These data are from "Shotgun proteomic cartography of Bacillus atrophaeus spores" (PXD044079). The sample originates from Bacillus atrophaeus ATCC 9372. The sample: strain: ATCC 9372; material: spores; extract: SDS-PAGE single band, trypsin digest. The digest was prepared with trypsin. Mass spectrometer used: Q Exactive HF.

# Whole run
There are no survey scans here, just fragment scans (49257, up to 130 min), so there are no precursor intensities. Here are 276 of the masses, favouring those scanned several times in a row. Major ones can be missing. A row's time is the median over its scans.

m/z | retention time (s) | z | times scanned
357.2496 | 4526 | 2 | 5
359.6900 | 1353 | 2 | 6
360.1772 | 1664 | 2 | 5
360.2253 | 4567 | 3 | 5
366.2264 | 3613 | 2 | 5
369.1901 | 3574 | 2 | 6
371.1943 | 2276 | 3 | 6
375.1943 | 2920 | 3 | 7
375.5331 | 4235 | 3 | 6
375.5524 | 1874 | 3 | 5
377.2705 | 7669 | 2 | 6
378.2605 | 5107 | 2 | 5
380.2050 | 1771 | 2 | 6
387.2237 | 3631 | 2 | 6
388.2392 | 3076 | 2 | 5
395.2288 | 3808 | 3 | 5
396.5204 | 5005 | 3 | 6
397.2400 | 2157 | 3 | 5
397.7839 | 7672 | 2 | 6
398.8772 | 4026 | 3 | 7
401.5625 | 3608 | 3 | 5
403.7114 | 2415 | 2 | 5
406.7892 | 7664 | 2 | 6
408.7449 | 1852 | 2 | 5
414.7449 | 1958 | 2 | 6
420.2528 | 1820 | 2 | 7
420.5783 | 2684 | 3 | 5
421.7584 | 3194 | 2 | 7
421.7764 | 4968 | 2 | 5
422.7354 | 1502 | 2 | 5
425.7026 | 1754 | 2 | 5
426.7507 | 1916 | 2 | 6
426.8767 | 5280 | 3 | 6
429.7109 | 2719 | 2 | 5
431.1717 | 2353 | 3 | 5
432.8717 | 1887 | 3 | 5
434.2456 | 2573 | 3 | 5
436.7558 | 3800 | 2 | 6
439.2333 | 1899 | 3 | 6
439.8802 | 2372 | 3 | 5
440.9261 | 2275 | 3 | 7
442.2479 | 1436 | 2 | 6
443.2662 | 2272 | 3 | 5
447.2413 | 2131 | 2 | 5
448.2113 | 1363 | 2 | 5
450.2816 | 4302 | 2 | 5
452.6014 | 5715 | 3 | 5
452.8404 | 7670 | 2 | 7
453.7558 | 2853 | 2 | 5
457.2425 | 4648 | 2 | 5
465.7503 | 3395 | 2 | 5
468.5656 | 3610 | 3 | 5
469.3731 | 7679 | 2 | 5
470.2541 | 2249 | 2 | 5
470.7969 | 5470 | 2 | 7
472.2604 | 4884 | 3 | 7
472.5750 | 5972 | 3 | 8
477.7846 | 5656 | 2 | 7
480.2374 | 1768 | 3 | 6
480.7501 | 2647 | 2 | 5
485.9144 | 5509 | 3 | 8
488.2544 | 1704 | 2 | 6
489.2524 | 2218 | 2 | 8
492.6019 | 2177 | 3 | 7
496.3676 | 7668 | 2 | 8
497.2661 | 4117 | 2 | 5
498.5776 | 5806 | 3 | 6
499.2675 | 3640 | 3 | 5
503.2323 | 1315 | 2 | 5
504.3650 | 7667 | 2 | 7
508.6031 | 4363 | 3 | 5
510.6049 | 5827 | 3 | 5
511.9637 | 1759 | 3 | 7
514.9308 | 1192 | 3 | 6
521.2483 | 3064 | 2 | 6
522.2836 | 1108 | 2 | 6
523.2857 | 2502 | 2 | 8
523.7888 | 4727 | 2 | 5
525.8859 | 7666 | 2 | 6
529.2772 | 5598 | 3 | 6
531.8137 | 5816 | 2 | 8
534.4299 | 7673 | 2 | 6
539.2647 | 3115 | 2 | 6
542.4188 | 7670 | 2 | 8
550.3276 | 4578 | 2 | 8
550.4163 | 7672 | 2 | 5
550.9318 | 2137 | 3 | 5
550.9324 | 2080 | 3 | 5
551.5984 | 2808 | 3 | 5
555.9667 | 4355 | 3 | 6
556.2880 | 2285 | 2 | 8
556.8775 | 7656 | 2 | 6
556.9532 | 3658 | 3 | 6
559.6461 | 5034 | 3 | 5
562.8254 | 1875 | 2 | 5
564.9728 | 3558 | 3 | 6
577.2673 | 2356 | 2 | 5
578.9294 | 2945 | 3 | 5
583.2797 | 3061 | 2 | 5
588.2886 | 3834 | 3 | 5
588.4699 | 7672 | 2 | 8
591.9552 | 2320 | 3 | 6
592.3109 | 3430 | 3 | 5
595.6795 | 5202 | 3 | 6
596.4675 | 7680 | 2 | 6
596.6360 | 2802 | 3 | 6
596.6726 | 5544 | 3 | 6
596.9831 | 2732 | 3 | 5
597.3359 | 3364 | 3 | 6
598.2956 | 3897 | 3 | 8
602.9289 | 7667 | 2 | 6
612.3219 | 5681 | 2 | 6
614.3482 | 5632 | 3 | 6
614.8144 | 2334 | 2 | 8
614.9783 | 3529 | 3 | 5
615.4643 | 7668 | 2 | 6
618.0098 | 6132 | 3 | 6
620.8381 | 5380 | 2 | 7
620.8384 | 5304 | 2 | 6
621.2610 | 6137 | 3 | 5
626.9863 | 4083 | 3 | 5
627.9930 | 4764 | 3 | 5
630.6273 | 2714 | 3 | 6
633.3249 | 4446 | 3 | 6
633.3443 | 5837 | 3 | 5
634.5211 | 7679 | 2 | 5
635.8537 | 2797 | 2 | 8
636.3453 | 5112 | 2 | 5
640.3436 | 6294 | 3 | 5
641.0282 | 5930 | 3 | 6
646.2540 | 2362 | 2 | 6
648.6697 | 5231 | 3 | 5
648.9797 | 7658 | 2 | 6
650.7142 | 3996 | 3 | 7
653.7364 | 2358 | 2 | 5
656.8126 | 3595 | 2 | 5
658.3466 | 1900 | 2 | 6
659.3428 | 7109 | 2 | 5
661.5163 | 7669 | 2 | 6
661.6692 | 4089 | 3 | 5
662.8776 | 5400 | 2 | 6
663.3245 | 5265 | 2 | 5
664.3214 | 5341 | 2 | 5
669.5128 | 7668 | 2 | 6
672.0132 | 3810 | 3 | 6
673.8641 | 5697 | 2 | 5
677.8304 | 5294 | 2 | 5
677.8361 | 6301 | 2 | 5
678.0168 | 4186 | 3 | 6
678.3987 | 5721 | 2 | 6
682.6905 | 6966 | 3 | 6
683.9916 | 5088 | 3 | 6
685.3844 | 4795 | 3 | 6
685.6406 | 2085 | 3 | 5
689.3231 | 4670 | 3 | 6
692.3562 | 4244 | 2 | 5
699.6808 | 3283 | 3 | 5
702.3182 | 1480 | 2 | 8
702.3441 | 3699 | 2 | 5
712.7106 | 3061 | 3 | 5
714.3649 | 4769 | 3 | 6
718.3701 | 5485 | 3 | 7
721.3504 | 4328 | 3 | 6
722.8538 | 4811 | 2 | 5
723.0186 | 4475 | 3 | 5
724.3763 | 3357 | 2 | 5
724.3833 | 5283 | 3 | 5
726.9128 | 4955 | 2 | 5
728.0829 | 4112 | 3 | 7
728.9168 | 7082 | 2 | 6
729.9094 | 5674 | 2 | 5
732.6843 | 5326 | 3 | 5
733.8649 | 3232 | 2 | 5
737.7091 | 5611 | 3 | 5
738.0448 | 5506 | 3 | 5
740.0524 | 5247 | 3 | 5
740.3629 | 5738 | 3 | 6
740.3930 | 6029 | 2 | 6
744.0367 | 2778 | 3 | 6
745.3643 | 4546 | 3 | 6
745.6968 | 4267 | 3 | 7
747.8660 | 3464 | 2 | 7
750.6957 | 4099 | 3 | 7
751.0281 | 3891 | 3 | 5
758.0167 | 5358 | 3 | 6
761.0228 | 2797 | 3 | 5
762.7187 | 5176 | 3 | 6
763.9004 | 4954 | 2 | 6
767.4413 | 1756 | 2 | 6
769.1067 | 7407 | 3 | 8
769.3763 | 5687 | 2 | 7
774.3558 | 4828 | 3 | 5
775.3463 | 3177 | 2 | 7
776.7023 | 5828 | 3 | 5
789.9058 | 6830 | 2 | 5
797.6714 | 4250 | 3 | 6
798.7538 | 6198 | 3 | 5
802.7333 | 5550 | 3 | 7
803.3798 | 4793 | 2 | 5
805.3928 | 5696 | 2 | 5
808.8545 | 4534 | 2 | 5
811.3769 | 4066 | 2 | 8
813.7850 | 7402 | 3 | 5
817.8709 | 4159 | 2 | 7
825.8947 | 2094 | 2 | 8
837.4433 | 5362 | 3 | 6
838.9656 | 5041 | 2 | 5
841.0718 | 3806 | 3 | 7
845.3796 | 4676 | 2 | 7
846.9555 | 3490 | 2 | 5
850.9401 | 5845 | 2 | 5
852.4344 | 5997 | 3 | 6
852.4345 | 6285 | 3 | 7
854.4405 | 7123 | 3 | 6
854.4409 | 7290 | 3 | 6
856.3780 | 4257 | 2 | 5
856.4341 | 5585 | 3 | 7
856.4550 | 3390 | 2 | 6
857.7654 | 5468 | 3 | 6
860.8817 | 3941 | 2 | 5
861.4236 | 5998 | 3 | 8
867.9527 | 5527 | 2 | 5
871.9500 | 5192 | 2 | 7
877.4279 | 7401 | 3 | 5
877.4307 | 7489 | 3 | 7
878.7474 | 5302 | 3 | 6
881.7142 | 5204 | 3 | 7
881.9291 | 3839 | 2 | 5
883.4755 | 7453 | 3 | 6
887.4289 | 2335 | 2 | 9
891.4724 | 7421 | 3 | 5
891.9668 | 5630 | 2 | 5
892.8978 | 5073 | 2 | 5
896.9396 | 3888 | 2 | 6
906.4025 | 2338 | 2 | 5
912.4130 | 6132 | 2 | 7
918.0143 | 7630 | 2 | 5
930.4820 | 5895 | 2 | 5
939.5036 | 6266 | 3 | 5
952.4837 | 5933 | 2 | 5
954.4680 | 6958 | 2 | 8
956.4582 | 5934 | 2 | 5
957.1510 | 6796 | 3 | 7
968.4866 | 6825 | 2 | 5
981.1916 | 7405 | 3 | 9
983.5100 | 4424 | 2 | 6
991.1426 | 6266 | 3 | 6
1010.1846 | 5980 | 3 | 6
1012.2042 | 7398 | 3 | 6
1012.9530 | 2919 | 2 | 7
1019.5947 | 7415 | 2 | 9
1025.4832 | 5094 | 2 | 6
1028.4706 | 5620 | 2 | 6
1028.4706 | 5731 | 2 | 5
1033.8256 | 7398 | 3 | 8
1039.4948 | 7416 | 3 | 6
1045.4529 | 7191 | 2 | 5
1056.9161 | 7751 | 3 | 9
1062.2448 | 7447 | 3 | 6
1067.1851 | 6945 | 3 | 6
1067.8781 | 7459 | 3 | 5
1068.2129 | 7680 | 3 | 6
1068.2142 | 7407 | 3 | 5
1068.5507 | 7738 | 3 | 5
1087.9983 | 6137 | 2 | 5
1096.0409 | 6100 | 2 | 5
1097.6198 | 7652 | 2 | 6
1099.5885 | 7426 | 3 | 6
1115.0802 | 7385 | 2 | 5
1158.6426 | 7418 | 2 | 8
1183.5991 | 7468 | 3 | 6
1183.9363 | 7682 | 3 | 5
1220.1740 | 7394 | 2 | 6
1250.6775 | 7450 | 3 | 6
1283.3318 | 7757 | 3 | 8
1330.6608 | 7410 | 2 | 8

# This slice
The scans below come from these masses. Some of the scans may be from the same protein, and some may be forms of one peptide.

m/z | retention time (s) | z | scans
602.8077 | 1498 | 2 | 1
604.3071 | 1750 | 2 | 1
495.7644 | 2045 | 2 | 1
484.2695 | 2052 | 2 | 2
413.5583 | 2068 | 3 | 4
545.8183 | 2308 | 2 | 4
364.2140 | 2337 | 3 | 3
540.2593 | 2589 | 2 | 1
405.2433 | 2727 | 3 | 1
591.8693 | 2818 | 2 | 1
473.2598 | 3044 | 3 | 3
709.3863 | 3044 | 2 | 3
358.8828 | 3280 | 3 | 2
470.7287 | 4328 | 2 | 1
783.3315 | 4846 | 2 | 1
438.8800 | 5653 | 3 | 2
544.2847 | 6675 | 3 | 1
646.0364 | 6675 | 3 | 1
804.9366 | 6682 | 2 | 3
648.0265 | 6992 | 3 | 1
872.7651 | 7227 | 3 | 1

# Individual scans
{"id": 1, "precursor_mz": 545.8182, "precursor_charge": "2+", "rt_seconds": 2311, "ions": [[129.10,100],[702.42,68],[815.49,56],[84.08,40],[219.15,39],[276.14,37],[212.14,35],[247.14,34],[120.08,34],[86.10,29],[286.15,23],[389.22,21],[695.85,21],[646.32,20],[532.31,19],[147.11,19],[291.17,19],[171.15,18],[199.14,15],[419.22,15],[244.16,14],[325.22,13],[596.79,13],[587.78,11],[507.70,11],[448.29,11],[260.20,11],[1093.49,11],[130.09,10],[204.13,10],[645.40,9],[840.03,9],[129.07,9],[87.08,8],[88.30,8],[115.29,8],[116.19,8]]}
Leading candidate: M[Oxidation]KIGIIGASGK (99%)
From: Oxidoreductase (BATR1942_16265, A0ABM5M227)
Peak annotations: Imm-K-NH3 at 84.08 | Imm-L/I at 86.10 | y1-H2O at 129.10 | y1-NH3 at 130.09 | y1 at 147.11 | y2 at 204.13 | b2-CH4SO at 212.14 | b2 at 276.14 | y3 at 291.17 | b3-CH4SO at 325.22 | b3 at 389.22 | y5 at 419.22 | y6 at 532.31 | y7 at 645.40 | y8 at 702.42 | y9 at 815.49

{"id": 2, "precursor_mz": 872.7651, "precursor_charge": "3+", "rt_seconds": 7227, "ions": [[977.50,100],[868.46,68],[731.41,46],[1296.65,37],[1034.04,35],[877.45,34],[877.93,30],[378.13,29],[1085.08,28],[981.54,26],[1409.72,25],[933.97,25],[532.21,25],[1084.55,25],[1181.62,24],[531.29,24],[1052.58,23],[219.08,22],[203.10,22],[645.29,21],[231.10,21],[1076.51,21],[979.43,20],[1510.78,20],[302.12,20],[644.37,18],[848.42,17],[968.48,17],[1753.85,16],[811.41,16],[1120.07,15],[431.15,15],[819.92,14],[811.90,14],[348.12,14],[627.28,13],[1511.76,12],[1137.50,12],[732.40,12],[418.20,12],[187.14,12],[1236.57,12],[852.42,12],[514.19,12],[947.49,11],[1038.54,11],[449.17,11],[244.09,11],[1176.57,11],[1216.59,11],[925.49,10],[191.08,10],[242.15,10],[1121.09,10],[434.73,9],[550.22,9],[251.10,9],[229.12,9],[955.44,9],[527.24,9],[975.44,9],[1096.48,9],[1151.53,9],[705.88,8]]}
Leading candidate: TEM[Oxidation]ATISIDQTIDEAIHSIINER (99%)
From: YugS (BATR1942_13485, A0ABN3ZC52)
Peak annotations: int. M[Oxidation]A-CO at 191.08 | a2 at 203.10 | int. M[Oxidation]A at 219.08 | int. ID at 229.12 | b2 at 231.10 | int. DQ at 244.09 | int. EM[Oxidation]A at 348.12 | b3 at 378.13 | y3 at 418.20 | b4-H2O at 431.15 | y7 2+ at 434.73 | b4 at 449.17 | y4 at 531.29 | b5-H2O at 532.21 | b5 at 550.22 | y5 at 644.37 | b6-H2O at 645.29 | y6 at 731.41 | y14-NH3 2+ at 811.41 | y14 2+ at 819.92 | y7 at 868.46 | y15 2+ at 877.45 | y16 2+ at 933.97 | y17-H2O 2+ at 968.48 | y17 2+ at 977.50 | y8 at 981.54 | y18 2+ at 1034.04 | y9 at 1052.58 | y19 2+ at 1084.55 | y20 2+ at 1120.07 | y10 at 1181.62 | y11 at 1296.65 | y12 at 1409.72 | y13 at 1510.78 | y15 at 1753.85

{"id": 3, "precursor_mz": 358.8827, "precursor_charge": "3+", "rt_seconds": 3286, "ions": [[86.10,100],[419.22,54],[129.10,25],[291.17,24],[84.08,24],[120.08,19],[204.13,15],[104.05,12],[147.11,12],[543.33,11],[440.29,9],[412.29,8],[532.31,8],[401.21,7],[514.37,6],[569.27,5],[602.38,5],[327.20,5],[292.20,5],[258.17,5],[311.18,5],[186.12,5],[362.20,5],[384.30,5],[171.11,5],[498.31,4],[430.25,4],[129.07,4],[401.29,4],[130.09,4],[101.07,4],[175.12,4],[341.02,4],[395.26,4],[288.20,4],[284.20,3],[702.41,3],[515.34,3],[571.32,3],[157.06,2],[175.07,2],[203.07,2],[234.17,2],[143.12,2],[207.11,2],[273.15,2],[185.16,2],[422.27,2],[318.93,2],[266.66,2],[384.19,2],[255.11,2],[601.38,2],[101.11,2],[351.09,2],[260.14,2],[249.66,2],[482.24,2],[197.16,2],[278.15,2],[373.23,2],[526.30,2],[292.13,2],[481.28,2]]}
Compared with scan 1, this peptide measures about 16.00 Da lighter. Shared peaks include scan 1's y1, y2, y3, y5, y6 and y8. Shifted by that mass: scan 1's b2 to 260.14, b3 to 373.23.
Leading candidate: MKIGIIGASGK (99%)
From: Oxidoreductase (BATR1942_16265, A0ABM5M227)
Peak annotations: Imm-K-NH3 at 84.08 | Imm-L/I at 86.10 | int. GA-CO at 101.07 | Imm-K at 101.11 | Imm-M at 104.05 | int. GA at 129.07 | y1-H2O at 129.10 | y1-NH3 at 130.09 | int. IG-CO at 143.12 | y1 at 147.11 | int. IG at 171.11 | y2-H2O at 186.12 | y2 at 204.13 | b4-NH3 2+ at 207.11 | b2 at 260.14 | y6 2+ at 266.66 | y3-H2O at 273.15 | int. IGI at 284.20 | y3 at 291.17 | y4 at 362.20 | b3 at 373.23 | y5-H2O at 401.21 | int. KIGI at 412.29 | y5 at 419.22 | b4 at 430.25 | b5-NH3 at 526.30 | y6 at 532.31 | b5 at 543.33 | y8 at 702.41

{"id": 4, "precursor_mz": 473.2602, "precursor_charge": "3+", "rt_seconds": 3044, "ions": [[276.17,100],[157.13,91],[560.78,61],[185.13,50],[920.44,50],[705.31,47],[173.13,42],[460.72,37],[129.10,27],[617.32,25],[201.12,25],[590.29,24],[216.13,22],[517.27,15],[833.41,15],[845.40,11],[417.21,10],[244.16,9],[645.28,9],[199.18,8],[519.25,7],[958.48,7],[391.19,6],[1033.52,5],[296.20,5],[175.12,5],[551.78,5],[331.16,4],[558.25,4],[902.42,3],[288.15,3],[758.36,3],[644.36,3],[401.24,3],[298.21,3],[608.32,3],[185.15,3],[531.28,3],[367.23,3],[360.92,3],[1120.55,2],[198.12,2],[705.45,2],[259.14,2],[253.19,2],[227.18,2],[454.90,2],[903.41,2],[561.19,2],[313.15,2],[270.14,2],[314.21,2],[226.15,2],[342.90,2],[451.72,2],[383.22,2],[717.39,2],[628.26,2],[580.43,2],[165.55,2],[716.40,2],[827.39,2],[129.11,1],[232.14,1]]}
Leading candidate: ALISISKDAQDTR (99%)
From: Oxidoreductase (BATR1942_16265, A0ABM5M227)
Peak annotations: Imm-R at 129.11 | a2 at 157.13 | int. IS-CO at 173.13 | y1 at 175.12 | b2 at 185.13 | int. SK-H2O at 198.12 | int. LI-CO at 199.18 | int. IS at 201.12 | int. SK at 216.13 | int. LI at 227.18 | y2-NH3 at 259.14 | int. SIS-H2O at 270.14 | y2 at 276.17 | int. SIS at 288.15 | int. LIS-H2O at 296.20 | b3 at 298.21 | int. SKD-H2O at 313.15 | int. LIS at 314.21 | int. SKD at 331.16 | b4-H2O at 367.23 | y3 at 391.19 | int. ISIS at 401.24 | y7 2+ at 417.21 | y8-H2O 2+ at 451.72 | y8 2+ at 460.72 | y9 2+ at 517.27 | y4 at 519.25 | y10-H2O 2+ at 551.78 | y10 2+ at 560.78 | y5 at 590.29 | y11-H2O 2+ at 608.32 | y11 2+ at 617.32 | y6 at 705.31 | y7 at 833.41 | y8-H2O at 902.42 | y8-NH3 at 903.41 | y8 at 920.44 | y9 at 1033.52 | y10 at 1120.55

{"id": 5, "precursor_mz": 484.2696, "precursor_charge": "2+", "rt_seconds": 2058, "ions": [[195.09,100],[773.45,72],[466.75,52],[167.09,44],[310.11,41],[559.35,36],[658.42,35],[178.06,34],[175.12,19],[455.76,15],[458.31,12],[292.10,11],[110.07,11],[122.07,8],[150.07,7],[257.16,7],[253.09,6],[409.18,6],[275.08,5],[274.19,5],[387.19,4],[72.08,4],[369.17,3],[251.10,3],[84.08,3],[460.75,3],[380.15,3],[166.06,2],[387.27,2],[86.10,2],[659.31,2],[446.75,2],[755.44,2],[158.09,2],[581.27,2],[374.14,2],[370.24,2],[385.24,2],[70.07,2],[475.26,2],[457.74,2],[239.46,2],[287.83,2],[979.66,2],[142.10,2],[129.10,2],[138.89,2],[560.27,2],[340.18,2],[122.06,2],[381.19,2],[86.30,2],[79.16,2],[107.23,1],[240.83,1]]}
Leading candidate: GHDVTAIVR (99%)
From: Oxidoreductase (BATR1942_16265, A0ABM5M227)
Peak annotations: Imm-V at 72.08 | Imm-L/I at 86.10 | Imm-H at 110.07 | y1-NH3 at 158.09 | a2 at 167.09 | y1 at 175.12 | b2 at 195.09 | int. HD at 253.09 | y2-NH3 at 257.16 | y2 at 274.19 | b3-H2O at 292.10 | b3 at 310.11 | y3-NH3 at 370.24 | a4 at 381.19 | int. VTAI at 385.24 | int. DVTA at 387.19 | y3 at 387.27 | b4 at 409.18 | y8-H2O 2+ at 446.75 | y8 2+ at 455.76 | y4 at 458.31 | prec-H2O 2+ at 475.26 | y5 at 559.35 | b6 at 581.27 | y6 at 658.42 | y7-H2O at 755.44 | y7 at 773.45

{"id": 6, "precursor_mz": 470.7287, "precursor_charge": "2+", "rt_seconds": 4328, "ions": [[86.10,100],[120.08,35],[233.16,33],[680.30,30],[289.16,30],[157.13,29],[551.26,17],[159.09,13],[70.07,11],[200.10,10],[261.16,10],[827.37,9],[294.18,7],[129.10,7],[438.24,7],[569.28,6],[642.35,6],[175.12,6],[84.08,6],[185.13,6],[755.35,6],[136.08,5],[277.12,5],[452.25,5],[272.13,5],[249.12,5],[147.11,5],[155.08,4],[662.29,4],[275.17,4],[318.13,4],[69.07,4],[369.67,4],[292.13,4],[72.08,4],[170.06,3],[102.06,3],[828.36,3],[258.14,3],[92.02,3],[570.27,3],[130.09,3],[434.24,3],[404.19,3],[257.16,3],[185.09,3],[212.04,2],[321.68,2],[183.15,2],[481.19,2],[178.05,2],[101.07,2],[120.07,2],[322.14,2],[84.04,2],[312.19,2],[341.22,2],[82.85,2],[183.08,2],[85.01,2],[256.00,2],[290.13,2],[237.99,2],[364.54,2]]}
Leading candidate: IFEFDNR (99%)
From: YugS (BATR1942_13485, A0ABN3ZC52)
Peak annotations: Imm-E-H2O at 84.04 | Imm-L/I at 86.10 | Imm-E at 102.06 | Imm-F at 120.08 | y1 at 175.12 | a2 at 233.16 | int. FE-CO at 249.12 | b2 at 261.16 | y2-NH3 at 272.13 | int. FE at 277.12 | y2 at 289.16 | y3 at 404.19 | y4 at 551.26 | y5-H2O at 662.29 | y5 at 680.30 | y6 at 827.37

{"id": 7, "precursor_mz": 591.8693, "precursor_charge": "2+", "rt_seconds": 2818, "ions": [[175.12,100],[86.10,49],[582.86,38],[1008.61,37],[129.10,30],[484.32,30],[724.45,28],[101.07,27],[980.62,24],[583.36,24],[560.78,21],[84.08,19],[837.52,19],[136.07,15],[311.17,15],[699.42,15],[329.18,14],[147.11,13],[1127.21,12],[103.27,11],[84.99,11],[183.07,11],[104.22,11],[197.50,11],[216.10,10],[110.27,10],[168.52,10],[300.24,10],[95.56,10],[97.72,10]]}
Leading candidate: LSQLTRPVIR (90%)
From: YugS (BATR1942_13485, A0ABN3ZC52)
Peak annotations: Imm-L/I at 86.10 | Imm-Q at 101.07 | y1 at 175.12 | int. SQ at 216.10 | b3-H2O at 311.17 | b3 at 329.18 | y4 at 484.32 | prec-H2O 2+ at 582.86 | prec-NH3 2+ at 583.36 | b6 at 699.42 | y6-NH3 at 724.45 | y7-NH3 at 837.52 | b9 at 1008.61

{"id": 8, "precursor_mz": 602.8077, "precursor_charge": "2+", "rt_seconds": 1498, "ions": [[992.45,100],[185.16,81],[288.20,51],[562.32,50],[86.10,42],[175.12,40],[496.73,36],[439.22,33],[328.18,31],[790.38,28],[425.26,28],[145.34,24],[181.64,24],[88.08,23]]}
Leading candidate: VLDAEDHHIR (99%)
From: YugS (BATR1942_13485, A0ABN3ZC52)
Peak annotations: Imm-L/I at 86.10 | y1 at 175.12 | a2 at 185.16 | y2 at 288.20 | b3 at 328.18 | y3 at 425.26 | y7 2+ at 439.22 | y8 2+ at 496.73 | y4 at 562.32 | y8 at 992.45

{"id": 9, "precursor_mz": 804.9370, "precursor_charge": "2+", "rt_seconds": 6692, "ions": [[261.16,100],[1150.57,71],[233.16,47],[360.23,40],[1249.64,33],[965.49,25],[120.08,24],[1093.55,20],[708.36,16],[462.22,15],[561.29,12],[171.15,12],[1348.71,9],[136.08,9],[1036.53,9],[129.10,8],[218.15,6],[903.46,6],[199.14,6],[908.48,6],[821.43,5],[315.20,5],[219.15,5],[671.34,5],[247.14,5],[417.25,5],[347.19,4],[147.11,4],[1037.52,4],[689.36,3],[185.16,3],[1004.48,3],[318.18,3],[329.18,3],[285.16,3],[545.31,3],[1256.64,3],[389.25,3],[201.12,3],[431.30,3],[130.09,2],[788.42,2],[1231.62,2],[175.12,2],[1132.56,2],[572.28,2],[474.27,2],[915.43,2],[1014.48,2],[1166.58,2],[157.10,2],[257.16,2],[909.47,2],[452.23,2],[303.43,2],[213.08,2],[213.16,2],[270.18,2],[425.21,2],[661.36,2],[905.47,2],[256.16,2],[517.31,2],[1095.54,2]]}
Leading candidate: LFVVGGAGSLFVDEAK (99%)
From: Oxidoreductase (BATR1942_16265, A0ABM5M227)
Peak annotations: Imm-F at 120.08 | y1-H2O at 129.10 | y1-NH3 at 130.09 | y1 at 147.11 | int. VG at 157.10 | int. VV-CO at 171.15 | int. VV at 199.14 | y2-NH3 at 201.12 | y2 at 218.15 | int. FV-CO at 219.15 | a2 at 233.16 | int. FV at 247.14 | int. VVG at 256.16 | b2 at 261.16 | int. VGGA at 285.16 | y3-H2O at 329.18 | y3 at 347.19 | b3 at 360.23 | y4 at 462.22 | y5 at 561.29 | y6 at 708.36 | b9 at 788.42 | y7 at 821.43 | y8 at 908.48 | y9 at 965.49 | y10 at 1036.53 | y11 at 1093.55 | y12-H2O at 1132.56 | y12 at 1150.57 | y13-H2O at 1231.62 | y13 at 1249.64 | y14 at 1348.71

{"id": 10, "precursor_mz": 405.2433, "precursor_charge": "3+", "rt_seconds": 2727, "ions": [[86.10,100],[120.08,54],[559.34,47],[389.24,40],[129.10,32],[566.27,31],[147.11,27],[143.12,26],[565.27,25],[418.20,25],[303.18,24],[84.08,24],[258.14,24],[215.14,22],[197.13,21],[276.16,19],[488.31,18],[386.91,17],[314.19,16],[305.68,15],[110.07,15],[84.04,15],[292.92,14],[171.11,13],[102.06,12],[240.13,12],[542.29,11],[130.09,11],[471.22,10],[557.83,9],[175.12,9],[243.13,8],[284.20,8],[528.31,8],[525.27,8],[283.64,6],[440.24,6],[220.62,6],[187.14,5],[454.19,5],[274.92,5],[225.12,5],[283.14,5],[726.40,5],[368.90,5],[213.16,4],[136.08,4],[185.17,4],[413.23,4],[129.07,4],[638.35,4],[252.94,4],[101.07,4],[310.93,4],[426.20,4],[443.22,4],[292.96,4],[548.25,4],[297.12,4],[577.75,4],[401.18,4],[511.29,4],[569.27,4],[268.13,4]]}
Leading candidate: VKEQGIAVLEK (99%)
From: Oxidoreductase (BATR1942_16265, A0ABM5M227)
Peak annotations: Imm-E-H2O at 84.04 | Imm-K-NH3 at 84.08 | Imm-L/I at 86.10 | Imm-Q at 101.07 | Imm-E at 102.06 | y1-H2O at 129.10 | y1-NH3 at 130.09 | y1 at 147.11 | y2-H2O at 258.14 | y2 at 276.16 | int. IAV at 284.20 | y3 at 389.24 | int. KEQG at 443.22 | y4 at 488.31 | b5-NH3 at 525.27 | b5 at 542.29 | y10 2+ at 557.83 | y5 at 559.34 | b6-NH3 at 638.35

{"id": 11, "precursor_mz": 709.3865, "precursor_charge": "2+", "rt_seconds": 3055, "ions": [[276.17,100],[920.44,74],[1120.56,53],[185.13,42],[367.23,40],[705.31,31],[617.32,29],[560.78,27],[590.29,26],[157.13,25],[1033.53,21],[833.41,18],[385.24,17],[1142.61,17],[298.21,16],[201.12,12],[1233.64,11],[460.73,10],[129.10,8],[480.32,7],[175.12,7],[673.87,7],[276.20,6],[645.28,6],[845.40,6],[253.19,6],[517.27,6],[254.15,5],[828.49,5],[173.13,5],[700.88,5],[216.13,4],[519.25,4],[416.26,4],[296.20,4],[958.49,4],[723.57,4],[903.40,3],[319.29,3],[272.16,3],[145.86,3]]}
The same neutral mass as scan 4, at another charge and at about the same time. The peaks in common include that scan's y7, y8, y8 2+, y9, y9 2+, y10, y10 2+ and y11 2+.
Leading candidate: ALISISKDAQDTR (99%)
From: Oxidoreductase (BATR1942_16265, A0ABM5M227)
Peak annotations: a2 at 157.13 | int. IS-CO at 173.13 | y1 at 175.12 | b2 at 185.13 | int. IS at 201.12 | int. SK at 216.13 | y2 at 276.17 | b3 at 298.21 | b4-H2O at 367.23 | b4 at 385.24 | y8 2+ at 460.73 | b5-H2O at 480.32 | y9 2+ at 517.27 | y4 at 519.25 | y10 2+ at 560.78 | y5 at 590.29 | y11 2+ at 617.32 | y12 2+ at 673.87 | y6 at 705.31 | b8 at 828.49 | y7 at 833.41 | y8-NH3 at 903.40 | y8 at 920.44 | y9 at 1033.53 | y10 at 1120.56 | b11 at 1142.61 | y11 at 1233.64

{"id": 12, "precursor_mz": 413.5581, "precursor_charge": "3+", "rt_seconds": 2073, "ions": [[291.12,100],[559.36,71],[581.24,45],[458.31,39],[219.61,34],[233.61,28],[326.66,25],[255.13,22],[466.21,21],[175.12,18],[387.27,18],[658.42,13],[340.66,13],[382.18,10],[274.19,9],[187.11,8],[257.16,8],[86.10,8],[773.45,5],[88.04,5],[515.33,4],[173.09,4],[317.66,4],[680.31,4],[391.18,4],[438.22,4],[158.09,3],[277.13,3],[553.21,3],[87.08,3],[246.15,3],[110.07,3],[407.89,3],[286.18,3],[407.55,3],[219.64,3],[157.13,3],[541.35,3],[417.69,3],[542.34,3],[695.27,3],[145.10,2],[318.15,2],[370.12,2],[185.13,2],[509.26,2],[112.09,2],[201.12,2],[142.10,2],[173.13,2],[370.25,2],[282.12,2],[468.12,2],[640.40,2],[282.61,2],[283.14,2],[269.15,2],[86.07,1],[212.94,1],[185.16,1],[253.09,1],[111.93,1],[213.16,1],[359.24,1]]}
Against scan 5, the neutral mass is about 271.13 Da heavier. Recurring here: scan 5's y1, y2, y3, y4, y5, y6 and y7. Moved by the same mass: that scan's b2 to 466.21 (b4 here), b3 to 581.24 (b5 here), b4 to 680.31 (b6 here).
Leading candidate: DRGHDVTAIVR (99%)
From: Oxidoreductase (BATR1942_16265, A0ABM5M227)
Peak annotations: Imm-L/I at 86.10 | a1 at 88.04 | Imm-H at 110.07 | Imm-R-NH3 at 112.09 | int. TA-CO at 145.10 | int. AI-CO at 157.13 | y1-NH3 at 158.09 | int. TA at 173.09 | int. VT-CO at 173.13 | y1 at 175.12 | int. AI at 185.13 | int. IV-CO at 185.16 | int. VT at 201.12 | int. IV at 213.16 | b4 2+ at 233.61 | int. HD at 253.09 | y2-NH3 at 257.16 | y2 at 274.19 | b5-H2O 2+ at 282.12 | b5-NH3 2+ at 282.61 | int. TAI at 286.18 | b5 2+ at 291.12 | b6 2+ at 340.66 | y3-NH3 at 370.25 | b7-H2O 2+ at 382.18 | y3 at 387.27 | b7 2+ at 391.18 | prec-H2O 3+ at 407.55 | prec-H2O 3+ isotope at 407.89 | b8-H2O 2+ at 417.69 | a4 at 438.22 | y4 at 458.31 | b4 at 466.21 | y5-H2O at 541.35 | y5 at 559.36 | b5 at 581.24 | y6 at 658.42 | b6 at 680.31 | y7 at 773.45

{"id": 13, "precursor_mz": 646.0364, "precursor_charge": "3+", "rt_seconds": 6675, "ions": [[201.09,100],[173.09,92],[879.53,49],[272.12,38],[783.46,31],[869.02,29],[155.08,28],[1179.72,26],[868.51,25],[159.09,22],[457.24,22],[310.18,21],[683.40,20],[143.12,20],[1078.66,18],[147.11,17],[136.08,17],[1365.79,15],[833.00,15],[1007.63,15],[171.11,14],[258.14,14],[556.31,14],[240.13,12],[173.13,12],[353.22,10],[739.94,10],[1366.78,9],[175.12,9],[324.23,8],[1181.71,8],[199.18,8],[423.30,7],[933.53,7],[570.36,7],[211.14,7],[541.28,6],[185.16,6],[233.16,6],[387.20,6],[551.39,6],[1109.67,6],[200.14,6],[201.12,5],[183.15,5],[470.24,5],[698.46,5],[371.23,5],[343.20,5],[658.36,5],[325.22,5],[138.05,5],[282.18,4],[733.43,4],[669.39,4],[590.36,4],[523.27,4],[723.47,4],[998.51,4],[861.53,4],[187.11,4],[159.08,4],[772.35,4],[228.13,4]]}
Leading candidate: AEAVSLWTAKPLIVFYK (99%)
From: YugS (BATR1942_13485, A0ABN3ZC52)
Peak annotations: Imm-Y at 136.08 | int. AV-CO at 143.12 | y1 at 147.11 | Imm-W at 159.09 | int. AV at 171.11 | a2 at 173.09 | int. SL-CO at 173.13 | int. PL-CO at 183.15 | int. VS at 187.11 | int. AK at 200.14 | b2 at 201.09 | int. SL at 201.12 | int. PL at 211.14 | int. AVS-H2O at 240.13 | int. AVS at 258.14 | b3 at 272.12 | y2 at 310.18 | int. PLI at 324.23 | int. SLW at 387.20 | int. PLIV at 423.30 | y3 at 457.24 | y4 at 556.31 | int. PLIVF at 570.36 | y10 2+ at 590.36 | y5 at 669.39 | y11 2+ at 683.40 | int. PLIVFY at 733.43 | y12 2+ at 739.94 | y13 2+ at 783.46 | y14 2+ at 833.00 | y15 2+ at 868.51 | y15 2+ isotope at 869.02 | y7 at 879.53 | y8 at 1007.63 | y9 at 1078.66 | y10 at 1179.72 | y11 at 1365.79

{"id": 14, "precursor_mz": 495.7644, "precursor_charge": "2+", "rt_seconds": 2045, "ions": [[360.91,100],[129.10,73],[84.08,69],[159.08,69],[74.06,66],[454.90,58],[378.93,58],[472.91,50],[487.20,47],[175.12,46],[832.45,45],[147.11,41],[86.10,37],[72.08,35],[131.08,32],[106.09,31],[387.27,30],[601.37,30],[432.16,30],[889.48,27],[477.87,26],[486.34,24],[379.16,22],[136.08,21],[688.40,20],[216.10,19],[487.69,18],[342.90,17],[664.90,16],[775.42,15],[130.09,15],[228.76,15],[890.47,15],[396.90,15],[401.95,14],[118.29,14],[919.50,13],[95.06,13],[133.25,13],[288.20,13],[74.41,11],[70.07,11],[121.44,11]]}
Leading candidate: TGGSSDVVIR (99%)
From: Spore germination receptor subunit (BATR1942_20530, A0ABM5M4D5)
Peak annotations: Imm-V at 72.08 | a1 at 74.06 | Imm-L/I at 86.10 | a2 at 131.08 | b2 at 159.08 | y1 at 175.12 | b3 at 216.10 | y2 at 288.20 | y3 at 387.27 | y4 at 486.34 | y5 at 601.37 | y6 at 688.40 | y8 at 832.45 | y9 at 889.48

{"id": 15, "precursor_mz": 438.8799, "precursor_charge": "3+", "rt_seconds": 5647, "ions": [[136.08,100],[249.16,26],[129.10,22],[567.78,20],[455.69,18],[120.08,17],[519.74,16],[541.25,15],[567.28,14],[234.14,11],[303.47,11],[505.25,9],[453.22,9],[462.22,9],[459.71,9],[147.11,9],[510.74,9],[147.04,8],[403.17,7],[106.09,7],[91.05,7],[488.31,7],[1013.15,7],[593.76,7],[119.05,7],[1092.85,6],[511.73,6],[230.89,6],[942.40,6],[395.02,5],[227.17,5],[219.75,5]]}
Leading candidate: KGEHHYIMDGK (60%); else EGAYVIDMTTSK (20%)
More than one peptide fits the precursor and some of the fragments.
From: YugS (BATR1942_13485, A0ABN3ZC52), if the peptide is right
Peak annotations for the leading candidate: y1-H2O at 129.10 | Imm-Y at 136.08 | y1 at 147.11 | y10 2+ at 593.76

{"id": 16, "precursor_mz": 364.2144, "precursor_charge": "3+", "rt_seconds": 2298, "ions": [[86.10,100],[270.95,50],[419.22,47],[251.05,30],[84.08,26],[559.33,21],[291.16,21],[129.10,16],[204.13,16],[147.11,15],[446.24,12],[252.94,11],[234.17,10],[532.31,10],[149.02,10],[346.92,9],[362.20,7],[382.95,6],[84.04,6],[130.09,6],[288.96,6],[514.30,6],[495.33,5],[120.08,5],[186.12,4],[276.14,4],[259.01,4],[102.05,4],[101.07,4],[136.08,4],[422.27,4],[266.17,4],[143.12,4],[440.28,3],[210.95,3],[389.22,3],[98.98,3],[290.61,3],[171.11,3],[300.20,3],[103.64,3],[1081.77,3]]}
Same neutral mass as scan 1, in a different charge state and at about the same time. The peaks in common include scan 1's b2, b3, y1, y2, y3, y5 and y6.
Leading candidate: M[Oxidation]KIGIIGASGK (99%)
From: Oxidoreductase (BATR1942_16265, A0ABM5M227)
Peak annotations: Imm-K-NH3 at 84.08 | Imm-L/I at 86.10 | y1-H2O at 129.10 | y1-NH3 at 130.09 | int. IG-CO at 143.12 | y1 at 147.11 | int. IG at 171.11 | y2-H2O at 186.12 | y2 at 204.13 | b2 at 276.14 | y3 at 291.16 | y4 at 362.20 | b3 at 389.22 | y5 at 419.22 | b4 at 446.24 | b5-CH4SO at 495.33 | y6-H2O at 514.30 | y6 at 532.31 | b5 at 559.33

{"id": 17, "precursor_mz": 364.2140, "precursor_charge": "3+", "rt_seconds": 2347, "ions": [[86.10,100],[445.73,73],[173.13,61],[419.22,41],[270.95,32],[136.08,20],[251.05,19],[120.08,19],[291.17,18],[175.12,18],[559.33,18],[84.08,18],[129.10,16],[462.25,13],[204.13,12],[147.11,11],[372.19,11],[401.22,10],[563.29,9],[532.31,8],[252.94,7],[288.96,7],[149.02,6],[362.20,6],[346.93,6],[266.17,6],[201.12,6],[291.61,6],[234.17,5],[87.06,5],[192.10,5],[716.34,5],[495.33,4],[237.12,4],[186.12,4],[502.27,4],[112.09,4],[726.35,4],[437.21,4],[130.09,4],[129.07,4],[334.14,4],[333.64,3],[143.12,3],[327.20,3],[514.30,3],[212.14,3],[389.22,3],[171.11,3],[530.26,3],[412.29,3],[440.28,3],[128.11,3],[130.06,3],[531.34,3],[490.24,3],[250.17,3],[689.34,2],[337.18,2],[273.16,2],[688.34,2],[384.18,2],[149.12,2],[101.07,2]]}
The same precursor as scan 16. Shared peaks include that scan's b3, b5, y1, y2, y3, y4, y5 and y6.
Leading candidate: M[Oxidation]KIGIIGASGK (99%)
From: Oxidoreductase (BATR1942_16265, A0ABM5M227)
Peak annotations: Imm-K-NH3 at 84.08 | Imm-L/I at 86.10 | y1-H2O at 129.10 | y1-NH3 at 130.09 | y1 at 147.11 | y2-H2O at 186.12 | y2 at 204.13 | b2-CH4SO at 212.14 | y3-H2O at 273.16 | y3 at 291.17 | y4 at 362.20 | b3-NH3 at 372.19 | b3 at 389.22 | y5-H2O at 401.22 | int. KIGI at 412.29 | y5 at 419.22 | b5-CH4SO at 495.33 | y6 at 532.31 | b5 at 559.33

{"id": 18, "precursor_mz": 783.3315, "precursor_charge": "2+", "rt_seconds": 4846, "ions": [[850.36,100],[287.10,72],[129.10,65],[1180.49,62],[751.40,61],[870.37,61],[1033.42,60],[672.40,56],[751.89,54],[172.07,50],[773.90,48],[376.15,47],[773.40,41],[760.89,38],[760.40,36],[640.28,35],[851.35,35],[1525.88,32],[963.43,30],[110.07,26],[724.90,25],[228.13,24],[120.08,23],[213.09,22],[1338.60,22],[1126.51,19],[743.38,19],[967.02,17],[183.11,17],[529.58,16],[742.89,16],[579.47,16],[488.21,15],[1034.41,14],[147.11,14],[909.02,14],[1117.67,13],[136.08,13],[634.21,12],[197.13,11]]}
Leading candidate: NGDVFYTEGC[Carbamidomethyl]EFK (99%)
From: YugS (BATR1942_13485, A0ABN3ZC52)
Peak annotations: Imm-F at 120.08 | y1-H2O at 129.10 | Imm-Y at 136.08 | y1 at 147.11 | b2 at 172.07 | b3 at 287.10 | y5 at 640.28 | y7 at 870.37 | y8 at 1033.42 | y9 at 1180.49

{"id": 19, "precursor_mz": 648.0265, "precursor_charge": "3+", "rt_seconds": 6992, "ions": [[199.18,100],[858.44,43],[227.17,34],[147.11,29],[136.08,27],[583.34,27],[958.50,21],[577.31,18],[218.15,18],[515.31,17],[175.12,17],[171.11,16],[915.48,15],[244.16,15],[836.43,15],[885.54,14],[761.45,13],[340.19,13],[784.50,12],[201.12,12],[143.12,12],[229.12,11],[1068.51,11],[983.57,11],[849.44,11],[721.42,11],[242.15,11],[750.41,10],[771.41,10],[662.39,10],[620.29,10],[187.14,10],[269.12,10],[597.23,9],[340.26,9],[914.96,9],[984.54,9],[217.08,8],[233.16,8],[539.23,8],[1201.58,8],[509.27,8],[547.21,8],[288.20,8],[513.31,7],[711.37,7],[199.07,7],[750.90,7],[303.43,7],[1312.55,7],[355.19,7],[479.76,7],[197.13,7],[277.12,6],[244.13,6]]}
Leading candidate: LLLIDAVQDPGNLGTMIR selected as M+3 (55%); else LLLIDAVQ[Deamidated]DPGNLGTMIR selected as M+2 (25%)
Deamidation and a 13C precursor both add about 1 Da.
From: RNA methylase (BATR1942_12085, A0ABN3ZEY7), if the peptide is right
Peak annotations for the leading candidate: y1 at 175.12 | a2 at 199.18 | b2 at 227.17 | int. PGN at 269.12 | y2 at 288.20 | b3 at 340.26 | y9 2+ at 479.76 | y5 at 577.31 | y9 at 958.50 | y11 at 1201.58

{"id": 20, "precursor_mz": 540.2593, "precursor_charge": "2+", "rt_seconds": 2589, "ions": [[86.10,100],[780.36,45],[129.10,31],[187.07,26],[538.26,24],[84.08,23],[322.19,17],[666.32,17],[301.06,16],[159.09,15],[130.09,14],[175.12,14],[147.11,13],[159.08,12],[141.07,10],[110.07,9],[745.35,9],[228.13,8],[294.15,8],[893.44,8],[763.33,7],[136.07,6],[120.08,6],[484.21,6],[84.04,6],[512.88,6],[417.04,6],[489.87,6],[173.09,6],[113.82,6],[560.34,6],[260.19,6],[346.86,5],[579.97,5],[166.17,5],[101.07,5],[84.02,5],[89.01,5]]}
Leading candidate: GEINQSEFR (99%)
From: YugS (BATR1942_13485, A0ABN3ZC52)
Peak annotations: Imm-E-H2O at 84.04 | Imm-L/I at 86.10 | Imm-Q at 101.07 | Imm-F at 120.08 | a2 at 159.08 | y1 at 175.12 | b2 at 187.07 | int. IN at 228.13 | y2 at 322.19 | y4 at 538.26 | y5 at 666.32 | y6-NH3 at 763.33 | y6 at 780.36 | y7 at 893.44

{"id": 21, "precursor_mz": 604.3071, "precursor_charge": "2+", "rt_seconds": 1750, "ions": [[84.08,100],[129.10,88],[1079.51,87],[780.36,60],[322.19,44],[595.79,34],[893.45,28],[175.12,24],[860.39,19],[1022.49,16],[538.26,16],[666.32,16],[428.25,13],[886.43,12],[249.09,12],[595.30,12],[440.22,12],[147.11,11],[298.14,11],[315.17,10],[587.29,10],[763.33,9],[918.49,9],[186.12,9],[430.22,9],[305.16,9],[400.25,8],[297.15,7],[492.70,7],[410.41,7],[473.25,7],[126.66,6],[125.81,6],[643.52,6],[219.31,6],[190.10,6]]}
Compared with scan 20, the neutral mass is about 128.10 Da heavier. The peaks in common include scan 20's y1, y2, y4, y5, y6 and y7. Shifted by that mass: that scan's b2 to 315.17 (b3 here).
Leading candidate: KGEINQSEFR (99%)
From: YugS (BATR1942_13485, A0ABN3ZC52)
Peak annotations: Imm-K-NH3 at 84.08 | y1 at 175.12 | b2 at 186.12 | b3-H2O at 297.15 | b3-NH3 at 298.14 | y2-NH3 at 305.16 | b3 at 315.17 | y2 at 322.19 | a4 at 400.25 | b4 at 428.25 | y4 at 538.26 | prec-H2O 2+ at 595.30 | prec-NH3 2+ at 595.79 | y5 at 666.32 | y6-NH3 at 763.33 | y6 at 780.36 | b8 at 886.43 | y7 at 893.45 | y8 at 1022.49 | y9 at 1079.51

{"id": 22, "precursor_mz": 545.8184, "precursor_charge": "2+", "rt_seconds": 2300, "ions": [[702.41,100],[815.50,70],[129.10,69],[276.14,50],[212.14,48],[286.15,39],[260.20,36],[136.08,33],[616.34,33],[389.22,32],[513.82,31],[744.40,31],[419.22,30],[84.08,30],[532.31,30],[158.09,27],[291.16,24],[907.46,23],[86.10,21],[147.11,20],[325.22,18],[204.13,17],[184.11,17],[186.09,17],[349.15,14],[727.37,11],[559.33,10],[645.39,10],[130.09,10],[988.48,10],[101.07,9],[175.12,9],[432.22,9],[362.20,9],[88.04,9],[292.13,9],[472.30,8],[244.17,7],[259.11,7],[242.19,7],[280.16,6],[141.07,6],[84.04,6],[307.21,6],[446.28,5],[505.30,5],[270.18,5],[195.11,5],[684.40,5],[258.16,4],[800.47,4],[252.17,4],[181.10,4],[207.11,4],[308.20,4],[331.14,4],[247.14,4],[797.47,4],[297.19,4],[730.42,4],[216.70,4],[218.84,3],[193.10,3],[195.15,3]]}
The same precursor as scan 1 and at about the same time. The peaks in common include scan 1's y1, y2, y3, y5, y6, y7, y8 and y9.
Leading candidate: M[Oxidation]KIGIIGASGK (99%)
From: Oxidoreductase (BATR1942_16265, A0ABM5M227)
Peak annotations: Imm-K-NH3 at 84.08 | Imm-L/I at 86.10 | y1-H2O at 129.10 | y1-NH3 at 130.09 | y1 at 147.11 | y2 at 204.13 | b2-CH4SO at 212.14 | int. KI at 242.19 | b2-NH3 at 259.11 | b2 at 276.14 | b5 2+ at 280.16 | y3 at 291.16 | b3-CH4SO at 325.22 | y4 at 362.20 | b3 at 389.22 | y5 at 419.22 | y10 2+ at 472.30 | prec-CH4SO 2+ at 513.82 | y6 at 532.31 | b5 at 559.33 | y7 at 645.39 | y8-H2O at 684.40 | y8 at 702.41 | b8 at 800.47 | y9 at 815.50
Apparently also in the isolation window: NAYQAIQER (2+, m/z 546.78): y1 at 175.12 | b2 at 186.09 | b3 at 349.15 | y3 at 432.22 | y5 at 616.34 | y6 at 744.40 | y7 at 907.46

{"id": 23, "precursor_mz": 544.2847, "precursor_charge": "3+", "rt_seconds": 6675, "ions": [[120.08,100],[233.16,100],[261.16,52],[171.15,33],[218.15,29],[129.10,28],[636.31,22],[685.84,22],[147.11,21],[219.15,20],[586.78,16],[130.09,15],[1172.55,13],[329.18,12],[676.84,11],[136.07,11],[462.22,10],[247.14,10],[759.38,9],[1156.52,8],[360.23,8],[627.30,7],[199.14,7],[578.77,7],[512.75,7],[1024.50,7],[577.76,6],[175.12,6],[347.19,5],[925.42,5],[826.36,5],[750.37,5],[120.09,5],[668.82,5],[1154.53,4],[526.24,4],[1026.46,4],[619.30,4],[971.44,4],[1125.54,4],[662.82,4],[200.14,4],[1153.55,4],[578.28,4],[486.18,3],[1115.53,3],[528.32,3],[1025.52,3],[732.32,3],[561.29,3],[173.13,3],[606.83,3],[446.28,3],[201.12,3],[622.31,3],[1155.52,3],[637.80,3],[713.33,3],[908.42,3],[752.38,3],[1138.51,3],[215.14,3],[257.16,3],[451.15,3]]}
Leading candidate: unknown

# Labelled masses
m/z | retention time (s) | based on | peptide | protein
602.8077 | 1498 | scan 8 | VLDAEDHHIR | YugS (A0ABN3ZC52)
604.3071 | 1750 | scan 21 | KGEINQSEFR | YugS (A0ABN3ZC52)
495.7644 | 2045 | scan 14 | TGGSSDVVIR | Spore germination receptor subunit (A0ABM5M4D5)
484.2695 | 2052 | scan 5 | GHDVTAIVR | Oxidoreductase (A0ABM5M227)
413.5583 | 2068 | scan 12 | DRGHDVTAIVR | Oxidoreductase (A0ABM5M227)
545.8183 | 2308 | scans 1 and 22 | M[Oxidation]KIGIIGASGK | Oxidoreductase (A0ABM5M227)
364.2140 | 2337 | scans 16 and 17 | M[Oxidation]KIGIIGASGK | Oxidoreductase (A0ABM5M227)
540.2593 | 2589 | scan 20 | GEINQSEFR | YugS (A0ABN3ZC52)
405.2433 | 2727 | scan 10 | VKEQGIAVLEK | Oxidoreductase (A0ABM5M227)
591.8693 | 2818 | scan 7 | LSQLTRPVIR | YugS (A0ABN3ZC52)
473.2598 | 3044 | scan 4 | ALISISKDAQDTR | Oxidoreductase (A0ABM5M227)
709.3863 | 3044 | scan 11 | ALISISKDAQDTR | Oxidoreductase (A0ABM5M227)
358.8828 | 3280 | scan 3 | MKIGIIGASGK | Oxidoreductase (A0ABM5M227)
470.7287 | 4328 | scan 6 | IFEFDNR | YugS (A0ABN3ZC52)
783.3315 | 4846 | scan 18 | NGDVFYTEGC[Carbamidomethyl]EFK | YugS (A0ABN3ZC52)
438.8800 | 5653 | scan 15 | KGEHHYIMDGK (uncertain) | YugS (A0ABN3ZC52), if the peptide is right
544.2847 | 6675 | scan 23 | unknown | -
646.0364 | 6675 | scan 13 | AEAVSLWTAKPLIVFYK | YugS (A0ABN3ZC52)
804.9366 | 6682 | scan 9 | LFVVGGAGSLFVDEAK | Oxidoreductase (A0ABM5M227)
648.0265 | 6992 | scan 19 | LLLIDAVQDPGNLGTMIR selected as M+3 (uncertain) | RNA methylase (A0ABN3ZEY7), if the peptide is right
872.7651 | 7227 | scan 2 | TEM[Oxidation]ATISIDQTIDEAIHSIINER | YugS (A0ABN3ZC52)

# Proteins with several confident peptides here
- Scans 1, 3, 4, 5, 9, 10, 11, 12, 16, 17 and 22: 6 peptides of Oxidoreductase (BATR1942_16265, A0ABM5M227). These scans cover residues 1-11, 22-32, 37-47 and 83-111 of its 213 residues.
- Scans 2, 6, 7, 8, 13, 18, 20 and 21: 8 peptides of YugS (BATR1942_13485, A0ABN3ZC52). These scans cover residues 131-147, 194-203, 208-214, 224-246, 281-290 and 398-420 of its 429 residues. Scan 15 may belong here too.